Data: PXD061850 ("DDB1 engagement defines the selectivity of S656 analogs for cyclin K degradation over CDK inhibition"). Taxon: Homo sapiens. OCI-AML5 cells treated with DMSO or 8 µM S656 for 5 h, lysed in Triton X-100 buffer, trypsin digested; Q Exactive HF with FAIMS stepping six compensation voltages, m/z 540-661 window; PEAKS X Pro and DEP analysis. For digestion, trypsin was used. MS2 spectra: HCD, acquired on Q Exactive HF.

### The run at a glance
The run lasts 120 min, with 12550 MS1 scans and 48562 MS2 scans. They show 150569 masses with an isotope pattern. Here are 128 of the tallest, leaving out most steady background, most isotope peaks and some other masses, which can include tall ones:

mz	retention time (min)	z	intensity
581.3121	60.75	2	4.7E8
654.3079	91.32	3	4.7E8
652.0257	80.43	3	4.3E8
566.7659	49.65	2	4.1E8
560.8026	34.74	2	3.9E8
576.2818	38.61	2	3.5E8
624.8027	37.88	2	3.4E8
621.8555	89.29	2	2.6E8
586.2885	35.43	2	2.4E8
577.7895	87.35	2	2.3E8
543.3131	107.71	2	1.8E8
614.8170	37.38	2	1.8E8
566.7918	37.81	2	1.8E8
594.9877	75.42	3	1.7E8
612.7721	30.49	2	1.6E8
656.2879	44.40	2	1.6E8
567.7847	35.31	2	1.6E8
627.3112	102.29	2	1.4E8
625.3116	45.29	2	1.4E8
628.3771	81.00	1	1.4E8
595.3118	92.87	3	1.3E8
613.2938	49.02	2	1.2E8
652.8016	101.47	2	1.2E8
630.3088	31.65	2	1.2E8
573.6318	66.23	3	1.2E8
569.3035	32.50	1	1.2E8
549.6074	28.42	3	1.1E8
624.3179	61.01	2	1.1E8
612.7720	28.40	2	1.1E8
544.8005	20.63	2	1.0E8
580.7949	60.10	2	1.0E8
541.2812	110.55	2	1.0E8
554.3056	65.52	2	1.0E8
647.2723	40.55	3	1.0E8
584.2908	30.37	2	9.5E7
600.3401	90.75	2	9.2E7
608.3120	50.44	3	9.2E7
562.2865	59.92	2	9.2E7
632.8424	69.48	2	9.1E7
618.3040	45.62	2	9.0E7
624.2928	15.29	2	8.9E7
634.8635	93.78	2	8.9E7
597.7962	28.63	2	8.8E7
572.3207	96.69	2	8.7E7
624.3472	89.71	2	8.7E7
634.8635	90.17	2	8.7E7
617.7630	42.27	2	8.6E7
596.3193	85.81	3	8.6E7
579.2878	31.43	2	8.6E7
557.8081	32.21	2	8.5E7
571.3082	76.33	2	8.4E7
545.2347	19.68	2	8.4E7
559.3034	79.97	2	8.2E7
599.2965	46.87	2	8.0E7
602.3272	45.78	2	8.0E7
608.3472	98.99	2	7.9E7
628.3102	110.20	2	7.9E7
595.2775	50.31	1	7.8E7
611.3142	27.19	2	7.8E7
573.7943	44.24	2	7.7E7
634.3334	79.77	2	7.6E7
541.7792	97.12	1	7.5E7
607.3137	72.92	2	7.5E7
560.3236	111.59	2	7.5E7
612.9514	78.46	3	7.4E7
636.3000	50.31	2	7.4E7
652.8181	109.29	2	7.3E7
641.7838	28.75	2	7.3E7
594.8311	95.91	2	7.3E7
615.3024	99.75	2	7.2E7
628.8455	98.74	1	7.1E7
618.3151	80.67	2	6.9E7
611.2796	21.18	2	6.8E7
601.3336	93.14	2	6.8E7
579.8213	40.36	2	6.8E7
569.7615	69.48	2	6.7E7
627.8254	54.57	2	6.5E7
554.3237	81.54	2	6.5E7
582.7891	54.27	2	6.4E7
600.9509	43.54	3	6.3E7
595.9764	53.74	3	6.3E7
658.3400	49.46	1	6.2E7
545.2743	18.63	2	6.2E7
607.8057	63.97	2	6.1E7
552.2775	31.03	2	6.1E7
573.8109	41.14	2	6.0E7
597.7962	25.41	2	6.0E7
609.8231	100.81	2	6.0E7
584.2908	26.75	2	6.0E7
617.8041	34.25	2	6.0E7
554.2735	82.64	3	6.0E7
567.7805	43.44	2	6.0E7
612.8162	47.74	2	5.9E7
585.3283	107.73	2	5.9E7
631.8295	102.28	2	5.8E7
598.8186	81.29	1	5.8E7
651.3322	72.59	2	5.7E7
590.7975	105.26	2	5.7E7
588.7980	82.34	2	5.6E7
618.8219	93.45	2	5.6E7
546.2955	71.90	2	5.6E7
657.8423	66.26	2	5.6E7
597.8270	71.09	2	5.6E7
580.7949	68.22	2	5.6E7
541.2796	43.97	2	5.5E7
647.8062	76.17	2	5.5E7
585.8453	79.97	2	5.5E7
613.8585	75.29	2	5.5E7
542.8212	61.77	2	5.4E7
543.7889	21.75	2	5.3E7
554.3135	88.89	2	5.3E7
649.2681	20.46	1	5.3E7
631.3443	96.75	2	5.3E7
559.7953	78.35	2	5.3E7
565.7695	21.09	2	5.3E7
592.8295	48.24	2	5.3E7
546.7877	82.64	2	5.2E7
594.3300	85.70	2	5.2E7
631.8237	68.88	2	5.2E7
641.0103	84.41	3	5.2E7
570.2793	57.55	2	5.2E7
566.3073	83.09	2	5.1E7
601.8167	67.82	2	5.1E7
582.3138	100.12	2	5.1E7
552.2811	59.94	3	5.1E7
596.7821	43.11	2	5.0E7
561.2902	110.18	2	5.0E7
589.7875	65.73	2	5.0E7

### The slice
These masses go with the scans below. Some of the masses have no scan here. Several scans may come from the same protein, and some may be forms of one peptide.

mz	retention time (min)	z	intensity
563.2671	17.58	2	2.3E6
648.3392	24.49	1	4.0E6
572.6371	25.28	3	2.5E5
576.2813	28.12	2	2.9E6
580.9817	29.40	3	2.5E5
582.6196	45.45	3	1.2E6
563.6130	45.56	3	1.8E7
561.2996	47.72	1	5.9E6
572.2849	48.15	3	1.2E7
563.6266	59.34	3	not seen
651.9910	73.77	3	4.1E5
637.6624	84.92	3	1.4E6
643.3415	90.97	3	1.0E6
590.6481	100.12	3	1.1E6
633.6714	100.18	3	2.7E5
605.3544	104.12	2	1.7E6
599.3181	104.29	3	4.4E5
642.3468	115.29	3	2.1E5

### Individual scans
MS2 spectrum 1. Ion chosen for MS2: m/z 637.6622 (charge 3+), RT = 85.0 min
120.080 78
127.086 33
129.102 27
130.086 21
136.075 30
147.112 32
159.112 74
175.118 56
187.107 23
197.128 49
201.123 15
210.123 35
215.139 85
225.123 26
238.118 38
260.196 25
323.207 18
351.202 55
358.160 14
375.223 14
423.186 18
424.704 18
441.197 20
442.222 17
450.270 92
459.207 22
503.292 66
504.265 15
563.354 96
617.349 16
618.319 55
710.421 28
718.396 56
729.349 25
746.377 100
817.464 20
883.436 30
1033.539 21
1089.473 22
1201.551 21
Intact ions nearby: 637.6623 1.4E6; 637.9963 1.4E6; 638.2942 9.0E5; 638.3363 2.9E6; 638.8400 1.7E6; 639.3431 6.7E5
Call: [Delta:H(2)C(2)]-PNIVLFSGSSHQDLSQR
Confidence in the match: fairly confident
Identified fragments: immonium F = 120.080, y1 = 175.118, internal LS = 201.123, a2 = 210.123, b2 = 238.118, a3 = 323.207, b3 = 351.202, y7^2 = 442.222, b4 = 450.270, y4 = 503.292, b5 = 563.354, y5 = 618.319, b6 = 710.421, y6-17 = 729.349, y6 = 746.377, y7 = 883.436, y11 = 1201.551

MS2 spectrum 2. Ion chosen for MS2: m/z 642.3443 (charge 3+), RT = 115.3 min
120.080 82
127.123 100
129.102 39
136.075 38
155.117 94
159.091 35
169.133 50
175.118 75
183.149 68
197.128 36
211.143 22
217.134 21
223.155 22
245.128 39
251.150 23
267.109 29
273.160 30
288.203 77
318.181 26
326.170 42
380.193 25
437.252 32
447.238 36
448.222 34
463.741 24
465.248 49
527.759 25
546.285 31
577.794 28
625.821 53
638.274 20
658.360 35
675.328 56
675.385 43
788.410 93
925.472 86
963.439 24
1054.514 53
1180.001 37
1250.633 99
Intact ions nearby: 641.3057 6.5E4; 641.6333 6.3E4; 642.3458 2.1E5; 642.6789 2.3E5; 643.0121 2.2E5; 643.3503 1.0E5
Call: [Delta:H(2)C(2)]-KYFPIPVEHLEEEIR
Confidence in the match: fairly confident
Identified fragments: immonium F = 120.080, a1 = 127.123, immonium Y = 136.075, b1 = 155.117, internal PV-28 = 169.133, y1 = 175.118, internal PI-28 = 183.149, internal PV = 197.128, internal PI = 211.143, internal FP-28 = 217.134, internal HL-28 = 223.155, internal FP = 245.128, internal HL = 251.150, internal EH = 267.109, y2 = 288.203, b2 = 318.181, internal PVE = 326.170, internal EHL = 380.193, a3 = 437.252, b3-18 = 447.238, b3-17 = 448.222, b3 = 465.248, y8^2 = 527.759, y4 = 546.285, y10^2 = 625.821, b5-17 = 658.360, y5 = 675.328, b5 = 675.385, y6 = 788.410, y7 = 925.472, y8 = 1054.514, y10 = 1250.633

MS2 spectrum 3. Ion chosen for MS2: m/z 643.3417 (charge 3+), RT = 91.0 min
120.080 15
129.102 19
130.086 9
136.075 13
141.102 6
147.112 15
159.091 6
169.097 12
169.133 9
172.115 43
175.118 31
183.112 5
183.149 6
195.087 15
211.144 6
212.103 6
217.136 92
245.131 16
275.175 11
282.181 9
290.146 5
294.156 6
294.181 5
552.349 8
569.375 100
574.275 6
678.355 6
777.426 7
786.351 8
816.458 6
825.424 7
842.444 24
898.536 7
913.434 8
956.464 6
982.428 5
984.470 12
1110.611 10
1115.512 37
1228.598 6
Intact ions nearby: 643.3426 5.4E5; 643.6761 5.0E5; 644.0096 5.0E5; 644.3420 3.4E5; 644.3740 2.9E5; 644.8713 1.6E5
Call: MIMATNRPDTLDPALLR
Confidence in the match: fairly confident
Identified fragments: internal PA-28 = 141.102, internal PA = 169.097, y1 = 175.118, a2 = 217.136, b2 = 245.131, internal PAL = 282.181, y5-17 = 552.349, y5 = 569.375, y15^2 = 842.444, y8 = 898.536, y10 = 1110.611

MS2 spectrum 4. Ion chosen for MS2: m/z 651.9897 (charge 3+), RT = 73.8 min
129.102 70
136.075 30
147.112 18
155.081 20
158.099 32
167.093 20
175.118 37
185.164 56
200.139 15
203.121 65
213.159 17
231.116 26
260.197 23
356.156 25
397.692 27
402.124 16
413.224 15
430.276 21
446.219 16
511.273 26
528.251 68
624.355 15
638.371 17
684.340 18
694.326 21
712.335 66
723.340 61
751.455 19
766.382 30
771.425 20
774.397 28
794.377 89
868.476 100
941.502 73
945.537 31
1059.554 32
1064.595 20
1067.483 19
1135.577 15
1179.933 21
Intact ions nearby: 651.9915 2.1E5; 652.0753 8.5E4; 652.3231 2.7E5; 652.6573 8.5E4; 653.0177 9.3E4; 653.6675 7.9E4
Call: VLTEDEMGHPEIGDAIAR as its M+1 isotope
Confidence in the match: doubtful
Close rivals: [Delta:H(2)C(2)]-HDWHQTGGEVTISVYAK [doubtful]
The fragments do not clearly separate these candidates.
Identified fragments (top candidate): y1 = 175.118, a2 = 185.164, b2 = 213.159, y4 = 430.276, y9 = 941.502, y11 = 1135.577

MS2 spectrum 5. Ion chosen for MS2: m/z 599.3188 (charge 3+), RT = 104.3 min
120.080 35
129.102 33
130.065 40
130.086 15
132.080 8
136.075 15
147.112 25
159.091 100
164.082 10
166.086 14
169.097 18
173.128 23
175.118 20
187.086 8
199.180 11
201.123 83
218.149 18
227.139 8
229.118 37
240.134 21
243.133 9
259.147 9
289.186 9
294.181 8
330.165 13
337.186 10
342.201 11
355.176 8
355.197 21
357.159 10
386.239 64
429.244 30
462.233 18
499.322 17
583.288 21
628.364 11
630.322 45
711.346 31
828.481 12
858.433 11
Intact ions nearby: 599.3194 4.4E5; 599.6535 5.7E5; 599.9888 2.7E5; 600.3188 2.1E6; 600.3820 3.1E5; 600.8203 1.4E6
Call: [Delta:H(2)C(2)]-KAEPMQWASLELPAAK
Confidence in the match: fairly confident
Identified fragments: y1-18 = 129.102, y1-17 = 130.086, y1 = 147.112, immonium W = 159.091, b3-18^2 = 169.097, y2-17 = 201.123, y2 = 218.149, internal PAA = 240.134, internal LE = 243.133, y3 = 289.186, internal SLE = 330.165, b3-18 = 337.186, b3 = 355.197, internal PMQ = 357.159, y4 = 386.239, y5 = 499.322, b5 = 583.288, y6 = 628.364, b6 = 711.346, y8 = 828.481

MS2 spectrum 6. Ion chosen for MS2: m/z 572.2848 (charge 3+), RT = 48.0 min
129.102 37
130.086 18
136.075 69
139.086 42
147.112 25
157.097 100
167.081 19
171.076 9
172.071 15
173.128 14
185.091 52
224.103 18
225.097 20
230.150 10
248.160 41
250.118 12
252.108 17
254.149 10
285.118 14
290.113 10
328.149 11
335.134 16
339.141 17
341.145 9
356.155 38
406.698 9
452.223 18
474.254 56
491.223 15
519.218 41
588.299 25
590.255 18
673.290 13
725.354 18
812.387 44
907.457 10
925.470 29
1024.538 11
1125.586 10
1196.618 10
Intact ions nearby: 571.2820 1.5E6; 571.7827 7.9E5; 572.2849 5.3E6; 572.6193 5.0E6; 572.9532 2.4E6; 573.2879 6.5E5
Call: [Delta:H(2)C(2)]-ASGNYATVISHNPETK
Confidence in the match: fairly confident
Identified fragments: y1-18 = 129.102, y1-17 = 130.086, immonium Y = 136.075, y1 = 147.112, a2 = 157.097, b2-18 = 167.081, internal GN = 172.071, b2 = 185.091, b3-18 = 224.103, internal SH = 225.097, y2-18 = 230.150, y2 = 248.160, internal HN = 252.108, internal PET = 328.149, internal GNY = 335.134, internal SHN = 339.141, internal NPE = 341.145, b4 = 356.155, y7^2 = 406.698, internal ISHN = 452.223, y4 = 474.254, a5 = 491.223, b5 = 519.218, y5 = 588.299, b6 = 590.255, b7-18 = 673.290, y6 = 725.354, y7 = 812.387, y8-18 = 907.457, y8 = 925.470, y9 = 1024.538, y10 = 1125.586, y11 = 1196.618

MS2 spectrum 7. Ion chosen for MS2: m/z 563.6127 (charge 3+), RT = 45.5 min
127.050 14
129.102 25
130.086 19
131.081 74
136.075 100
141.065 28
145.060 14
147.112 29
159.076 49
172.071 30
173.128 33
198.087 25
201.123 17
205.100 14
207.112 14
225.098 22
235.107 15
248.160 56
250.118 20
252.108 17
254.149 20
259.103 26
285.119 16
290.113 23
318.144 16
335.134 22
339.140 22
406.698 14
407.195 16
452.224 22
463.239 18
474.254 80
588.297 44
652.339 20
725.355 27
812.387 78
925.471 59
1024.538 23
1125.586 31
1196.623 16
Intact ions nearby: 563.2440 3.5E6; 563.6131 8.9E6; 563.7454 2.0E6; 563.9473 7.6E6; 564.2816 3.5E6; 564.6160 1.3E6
Against scan 6, this peptide measures about 26.02 Da lighter. The peaks in common include scan 6's y5, y6, y7, y7^2, y8, y9, y10 and y11. Moved by the same mass: that scan's b2 to 159.076.
Call: ASGNYATVISHNPETK
Confidence in the match: confident
Identified fragments: internal SG-18 = 127.050, y1-18 = 129.102, y1-17 = 130.086, a2 = 131.081, immonium Y = 136.075, b2-18 = 141.065, internal SG = 145.060, y1 = 147.112, b2 = 159.076, internal GN = 172.071, internal TV-28 = 173.128, b3-18 = 198.087, internal TV = 201.123, internal YA-28 = 207.112, internal SH = 225.098, internal YA = 235.107, y2 = 248.160, internal HN = 252.108, internal SGN = 259.103, internal GNY = 335.134, internal SHN = 339.140, y7^2 = 406.698, internal ISHN = 452.224, y8^2 = 463.239, y4 = 474.254, y5 = 588.297, y6 = 725.355, y7 = 812.387, y8 = 925.471, y9 = 1024.538, y10 = 1125.586, y11 = 1196.623

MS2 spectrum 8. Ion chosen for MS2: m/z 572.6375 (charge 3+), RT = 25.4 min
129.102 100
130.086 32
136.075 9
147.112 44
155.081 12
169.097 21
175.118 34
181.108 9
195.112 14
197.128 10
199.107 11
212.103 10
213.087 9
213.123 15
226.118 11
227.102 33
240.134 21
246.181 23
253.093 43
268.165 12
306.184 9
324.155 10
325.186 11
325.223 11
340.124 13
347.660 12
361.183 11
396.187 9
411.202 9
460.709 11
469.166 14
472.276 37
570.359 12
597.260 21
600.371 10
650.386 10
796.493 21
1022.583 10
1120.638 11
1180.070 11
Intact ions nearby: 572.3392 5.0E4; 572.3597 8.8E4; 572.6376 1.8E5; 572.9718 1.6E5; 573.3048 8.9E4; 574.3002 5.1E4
Call: HN[Deamidated]SEKPPEPVKPEVK
Confidence in the match: confident
Identified fragments: y1-18 = 129.102, y1-17 = 130.086, y1 = 147.112, internal PP = 195.112, internal PV = 197.128, internal PE-28 = 199.107, internal PE = 227.102, y2 = 246.181, b2 = 253.093, internal PPE = 324.155, internal PVK = 325.223, b3 = 340.124, b6^2 = 347.660, b7^2 = 396.187, b8^2 = 460.709, b4 = 469.166, y4 = 472.276, b5 = 597.260, y5 = 600.371, internal PVKPEV = 650.386, y7 = 796.493, y9 = 1022.583

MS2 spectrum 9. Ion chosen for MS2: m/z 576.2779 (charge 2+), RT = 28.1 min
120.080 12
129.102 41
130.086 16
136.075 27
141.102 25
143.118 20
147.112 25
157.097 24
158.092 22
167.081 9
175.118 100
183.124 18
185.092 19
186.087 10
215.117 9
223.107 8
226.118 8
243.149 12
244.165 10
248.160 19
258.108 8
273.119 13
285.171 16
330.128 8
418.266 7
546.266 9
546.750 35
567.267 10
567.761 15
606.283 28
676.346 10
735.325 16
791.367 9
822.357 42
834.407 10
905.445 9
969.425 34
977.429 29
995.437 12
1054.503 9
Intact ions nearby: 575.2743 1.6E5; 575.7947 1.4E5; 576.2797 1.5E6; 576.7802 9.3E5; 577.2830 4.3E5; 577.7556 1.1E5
Call: [Delta:H(2)C(2)]-RFSEGTSADR
Confidence in the match: fairly confident
Identified fragments: immonium F = 120.080, y1-17 = 158.092, y1 = 175.118, b1 = 183.124, y2-17 = 273.119, b4 = 546.266, parent-18^2 = 567.267, parent-17^2 = 567.761, y6 = 606.283, y7 = 735.325, b7 = 791.367, y8 = 822.357, y9 = 969.425, b9 = 977.429

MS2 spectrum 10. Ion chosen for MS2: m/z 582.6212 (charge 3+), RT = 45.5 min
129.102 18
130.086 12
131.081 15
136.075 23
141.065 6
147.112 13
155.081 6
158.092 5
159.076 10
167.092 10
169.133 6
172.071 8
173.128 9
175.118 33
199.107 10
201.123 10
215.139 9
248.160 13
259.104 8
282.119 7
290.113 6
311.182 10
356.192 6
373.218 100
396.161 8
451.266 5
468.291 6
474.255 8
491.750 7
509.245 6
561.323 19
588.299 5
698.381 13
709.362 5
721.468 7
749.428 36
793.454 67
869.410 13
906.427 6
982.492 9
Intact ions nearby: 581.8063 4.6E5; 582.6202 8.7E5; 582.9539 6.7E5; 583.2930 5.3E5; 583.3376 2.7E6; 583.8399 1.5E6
Call: ASGNYATVISH[Carbamidomethyl]NPETK
Confidence in the match: tentative
Identified fragments: y1-18 = 129.102, y1-17 = 130.086, a2 = 131.081, immonium Y = 136.075, b2-18 = 141.065, y1 = 147.112, b2 = 159.076, y2 = 248.160, internal SGN = 259.104, internal SH[Carbamidomethyl]N = 396.161, y4 = 474.255, y8^2 = 491.750, internal ISH[Carbamidomethyl]N = 509.245, y5 = 588.299, y7 = 869.410, y8 = 982.492

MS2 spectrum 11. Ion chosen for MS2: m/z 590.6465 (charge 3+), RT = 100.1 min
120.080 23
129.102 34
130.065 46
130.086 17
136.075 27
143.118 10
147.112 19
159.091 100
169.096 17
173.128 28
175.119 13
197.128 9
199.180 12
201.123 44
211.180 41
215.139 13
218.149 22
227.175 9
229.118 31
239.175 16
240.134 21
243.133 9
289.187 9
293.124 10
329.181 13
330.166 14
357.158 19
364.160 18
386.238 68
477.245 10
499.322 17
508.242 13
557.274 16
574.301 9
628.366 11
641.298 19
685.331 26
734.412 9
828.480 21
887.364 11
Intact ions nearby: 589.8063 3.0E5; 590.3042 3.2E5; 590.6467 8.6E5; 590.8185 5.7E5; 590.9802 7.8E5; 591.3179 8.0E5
Relative to scan 5, the neutral mass is about 26.02 Da lighter. The peaks in common include scan 5's y1, y2, y3, y4, y5, y6 and y8. Shifted by that mass: that scan's b3 to 329.181, b5 to 557.274, b6 to 685.331.
Call: KAEPMQWASLELPAAK
Confidence in the match: confident
Identified fragments: y1-18 = 129.102, y1-17 = 130.086, y1 = 147.112, immonium W = 159.091, internal PA = 169.096, y2-17 = 201.123, internal LE-28 = 215.139, y2 = 218.149, internal PAA = 240.134, internal LE = 243.133, y3 = 289.187, b3 = 329.181, internal SLE = 330.166, internal PMQ = 357.158, y4 = 386.238, y5 = 499.322, b5 = 557.274, y6 = 628.366, b6 = 685.331, y8 = 828.480

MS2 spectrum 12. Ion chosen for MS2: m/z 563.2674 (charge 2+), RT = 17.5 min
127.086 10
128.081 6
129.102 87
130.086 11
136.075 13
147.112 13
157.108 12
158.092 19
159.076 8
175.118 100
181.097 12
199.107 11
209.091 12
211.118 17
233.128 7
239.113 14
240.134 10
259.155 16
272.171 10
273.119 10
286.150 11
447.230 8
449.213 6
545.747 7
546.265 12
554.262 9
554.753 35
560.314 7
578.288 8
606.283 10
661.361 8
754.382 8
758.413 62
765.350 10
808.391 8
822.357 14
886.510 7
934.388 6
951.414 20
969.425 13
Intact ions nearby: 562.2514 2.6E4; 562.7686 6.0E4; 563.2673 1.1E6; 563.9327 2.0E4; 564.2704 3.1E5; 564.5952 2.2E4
Against scan 9, this peptide measures about 26.02 Da lighter. Recurring here: that scan's y1, y6, y8 and y9. Shifted by that mass: that scan's b7 to 765.350, b9 to 951.414.
Call: RFSEGTSADR
Confidence in the match: confident
Identified fragments: y1-18 = 157.108, y1-17 = 158.092, y1 = 175.118, y2-17 = 273.119, parent-18^2 = 554.262, parent-17^2 = 554.753, y6 = 606.283, b7 = 765.350, y8 = 822.357, b9-17 = 934.388, b9 = 951.414, y9 = 969.425

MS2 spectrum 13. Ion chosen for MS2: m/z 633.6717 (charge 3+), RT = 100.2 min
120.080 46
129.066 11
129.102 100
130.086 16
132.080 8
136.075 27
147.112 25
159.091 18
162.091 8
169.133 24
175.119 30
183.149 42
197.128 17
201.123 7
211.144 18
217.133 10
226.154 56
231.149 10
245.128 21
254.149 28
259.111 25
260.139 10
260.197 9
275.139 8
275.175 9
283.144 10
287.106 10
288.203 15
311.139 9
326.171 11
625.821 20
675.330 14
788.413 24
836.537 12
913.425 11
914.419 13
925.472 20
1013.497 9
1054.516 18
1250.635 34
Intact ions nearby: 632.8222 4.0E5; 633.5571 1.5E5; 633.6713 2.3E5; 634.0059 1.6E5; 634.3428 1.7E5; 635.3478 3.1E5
Against scan 2, this peptide measures about 26.02 Da lighter. The peaks in common include scan 2's y1, y2, y5, y6, y7, y8, y10 and y10^2.
Call: KYFPIPVEHLEEEIR
Confidence in the match: confident
Identified fragments: immonium F = 120.080, immonium Y = 136.075, y1 = 175.119, b2-17 = 275.139, y2 = 288.203, internal PVE = 326.171, y10^2 = 625.821, y5 = 675.330, y6 = 788.413, y7 = 925.472, y8 = 1054.516, y10 = 1250.635

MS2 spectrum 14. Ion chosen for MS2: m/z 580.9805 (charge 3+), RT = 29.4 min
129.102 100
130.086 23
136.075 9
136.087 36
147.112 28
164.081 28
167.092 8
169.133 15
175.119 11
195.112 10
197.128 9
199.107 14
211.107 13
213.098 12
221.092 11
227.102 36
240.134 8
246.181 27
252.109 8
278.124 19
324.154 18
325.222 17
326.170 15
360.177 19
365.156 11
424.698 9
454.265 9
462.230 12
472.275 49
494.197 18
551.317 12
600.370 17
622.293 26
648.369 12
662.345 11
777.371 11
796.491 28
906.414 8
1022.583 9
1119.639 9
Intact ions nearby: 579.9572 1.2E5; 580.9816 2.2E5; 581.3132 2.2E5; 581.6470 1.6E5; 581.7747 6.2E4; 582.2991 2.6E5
Relative to scan 8, the neutral mass is about 25.03 Da heavier. The peaks in common include scan 8's y1, y2, y4, y5, y7 and y9. Shifted by that mass, divided by the ion's charge: scan 8's b2 to 278.124, b3 to 365.156, b4 to 494.197, b5 to 622.293, b6^2 to 360.177.
Call: [Delta:H(2)C(2)]-HNSEKPPEPVKPEVK
Confidence in the match: fairly confident
Identified fragments: y1-18 = 129.102, y1-17 = 130.086, a1 = 136.087, y1 = 147.112, b1 = 164.081, internal PV-28 = 169.133, internal PP = 195.112, internal PV = 197.128, internal PE-28 = 199.107, internal PE = 227.102, y2 = 246.181, b2 = 278.124, internal PPE = 324.154, internal PVK = 325.222, internal EPV = 326.170, b6^2 = 360.177, b3 = 365.156, y4-18 = 454.265, y4 = 472.275, b4 = 494.197, y10-18^2 = 551.317, y5 = 600.370, b5 = 622.293, internal PPEPVK = 648.369, y7 = 796.491, y9 = 1022.583, y10 = 1119.639

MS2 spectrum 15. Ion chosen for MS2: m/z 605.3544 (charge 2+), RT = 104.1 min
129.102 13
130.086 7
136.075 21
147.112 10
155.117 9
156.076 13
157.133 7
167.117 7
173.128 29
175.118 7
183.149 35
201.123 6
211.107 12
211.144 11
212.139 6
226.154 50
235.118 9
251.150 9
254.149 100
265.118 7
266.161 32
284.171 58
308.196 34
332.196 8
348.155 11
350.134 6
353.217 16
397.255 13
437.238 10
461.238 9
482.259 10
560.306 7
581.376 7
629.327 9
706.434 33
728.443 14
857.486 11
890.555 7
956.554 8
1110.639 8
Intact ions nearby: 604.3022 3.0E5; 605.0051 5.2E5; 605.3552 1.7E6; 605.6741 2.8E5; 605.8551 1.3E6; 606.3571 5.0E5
Call: [Delta:H(2)C(2)]-LNVEFALIHK
Confidence in the match: fairly confident
Identified fragments: y1-18 = 129.102, y1-17 = 130.086, y1 = 147.112, a2 = 226.154, internal IH = 251.150, b2 = 254.149, y2-18 = 266.161, y2 = 284.171, internal FAL = 332.196, internal EFA = 348.155, b3 = 353.217, y3 = 397.255, internal EFAL = 461.238, b4 = 482.259, y5 = 581.376, b5 = 629.327, y6 = 728.443, y7 = 857.486, y8 = 956.554

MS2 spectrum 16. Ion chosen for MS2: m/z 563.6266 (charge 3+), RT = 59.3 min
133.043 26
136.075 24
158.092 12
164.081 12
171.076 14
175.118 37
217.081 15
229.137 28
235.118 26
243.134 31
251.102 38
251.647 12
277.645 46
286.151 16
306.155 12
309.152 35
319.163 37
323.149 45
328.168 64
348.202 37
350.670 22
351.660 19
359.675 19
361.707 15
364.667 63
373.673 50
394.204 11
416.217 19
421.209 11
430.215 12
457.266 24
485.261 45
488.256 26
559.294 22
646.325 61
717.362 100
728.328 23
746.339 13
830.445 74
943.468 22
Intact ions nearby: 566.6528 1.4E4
Call: [Delta:H(2)C(2)]-HALHC[Carbamidomethyl]TILASAGQQR
Confidence in the match: fairly confident
Identified fragments: immonium C(cam) = 133.043, y1-17 = 158.092, b1 = 164.081, y1 = 175.118, b2 = 235.118, b4^2 = 243.134, y2-17 = 286.151, b5^2 = 323.149, b3 = 348.202, y7-17^2 = 350.670, b6-18^2 = 364.667, b6^2 = 373.673, b7-18^2 = 421.209, b7^2 = 430.215, a4 = 457.266, b4 = 485.261, y4 = 488.256, y5 = 559.294, y6 = 646.325, y7 = 717.362, b6-18 = 728.328, b6 = 746.339, y8 = 830.445

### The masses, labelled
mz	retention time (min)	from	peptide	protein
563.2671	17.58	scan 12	RFSEGTSADR	PSMC6
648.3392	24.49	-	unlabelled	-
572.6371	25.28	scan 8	HN[Deamidated]SEKPPEPVKPEVK	CHORDC1
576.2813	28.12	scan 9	[Delta:H(2)C(2)]-RFSEGTSADR	PSMC6
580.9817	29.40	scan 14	[Delta:H(2)C(2)]-HNSEKPPEPVKPEVK	CHORDC1
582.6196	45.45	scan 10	ASGNYATVISH[Carbamidomethyl]NPETK (only a guess)	RPL8, if the peptide is right
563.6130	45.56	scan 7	ASGNYATVISHNPETK	RPL8
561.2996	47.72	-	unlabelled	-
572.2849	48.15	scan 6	[Delta:H(2)C(2)]-ASGNYATVISHNPETK	RPL8
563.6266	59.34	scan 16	[Delta:H(2)C(2)]-HALHC[Carbamidomethyl]TILASAGQQR	COPS4
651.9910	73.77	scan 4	VLTEDEMGHPEIGDAIAR as its M+1 isotope (only a guess)	FDPS, if the peptide is right
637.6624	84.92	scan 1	[Delta:H(2)C(2)]-PNIVLFSGSSHQDLSQR	PRPS2
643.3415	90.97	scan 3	MIMATNRPDTLDPALLR	PSMC6
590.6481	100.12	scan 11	KAEPMQWASLELPAAK	CHORDC1
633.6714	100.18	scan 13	KYFPIPVEHLEEEIR	PTPRE
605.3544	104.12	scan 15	[Delta:H(2)C(2)]-LNVEFALIHK	PRPS2
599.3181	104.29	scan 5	[Delta:H(2)C(2)]-KAEPMQWASLELPAAK	CHORDC1
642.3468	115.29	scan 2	[Delta:H(2)C(2)]-KYFPIPVEHLEEEIR	PTPRE

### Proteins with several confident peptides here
- Scans 1 and 15: 2 peptides of Ribose-phosphate pyrophosphokinase 2 (PRPS2, P11908). These scans cover residues 2-18 and 185-194 of its 318 residues.
- Scans 3, 9 and 12: 2 peptides of 26S proteasome regulatory subunit 10B (PSMC6, P62333). These scans cover residues 242-251 and 275-291 of its 389 residues.
- Scans 5, 8, 11 and 14: 2 peptides of Cysteine and histidine-rich domain-containing protein 1 (CHORDC1, Q9UHD1). These scans cover residues 64-78 and 306-321 of its 332 residues.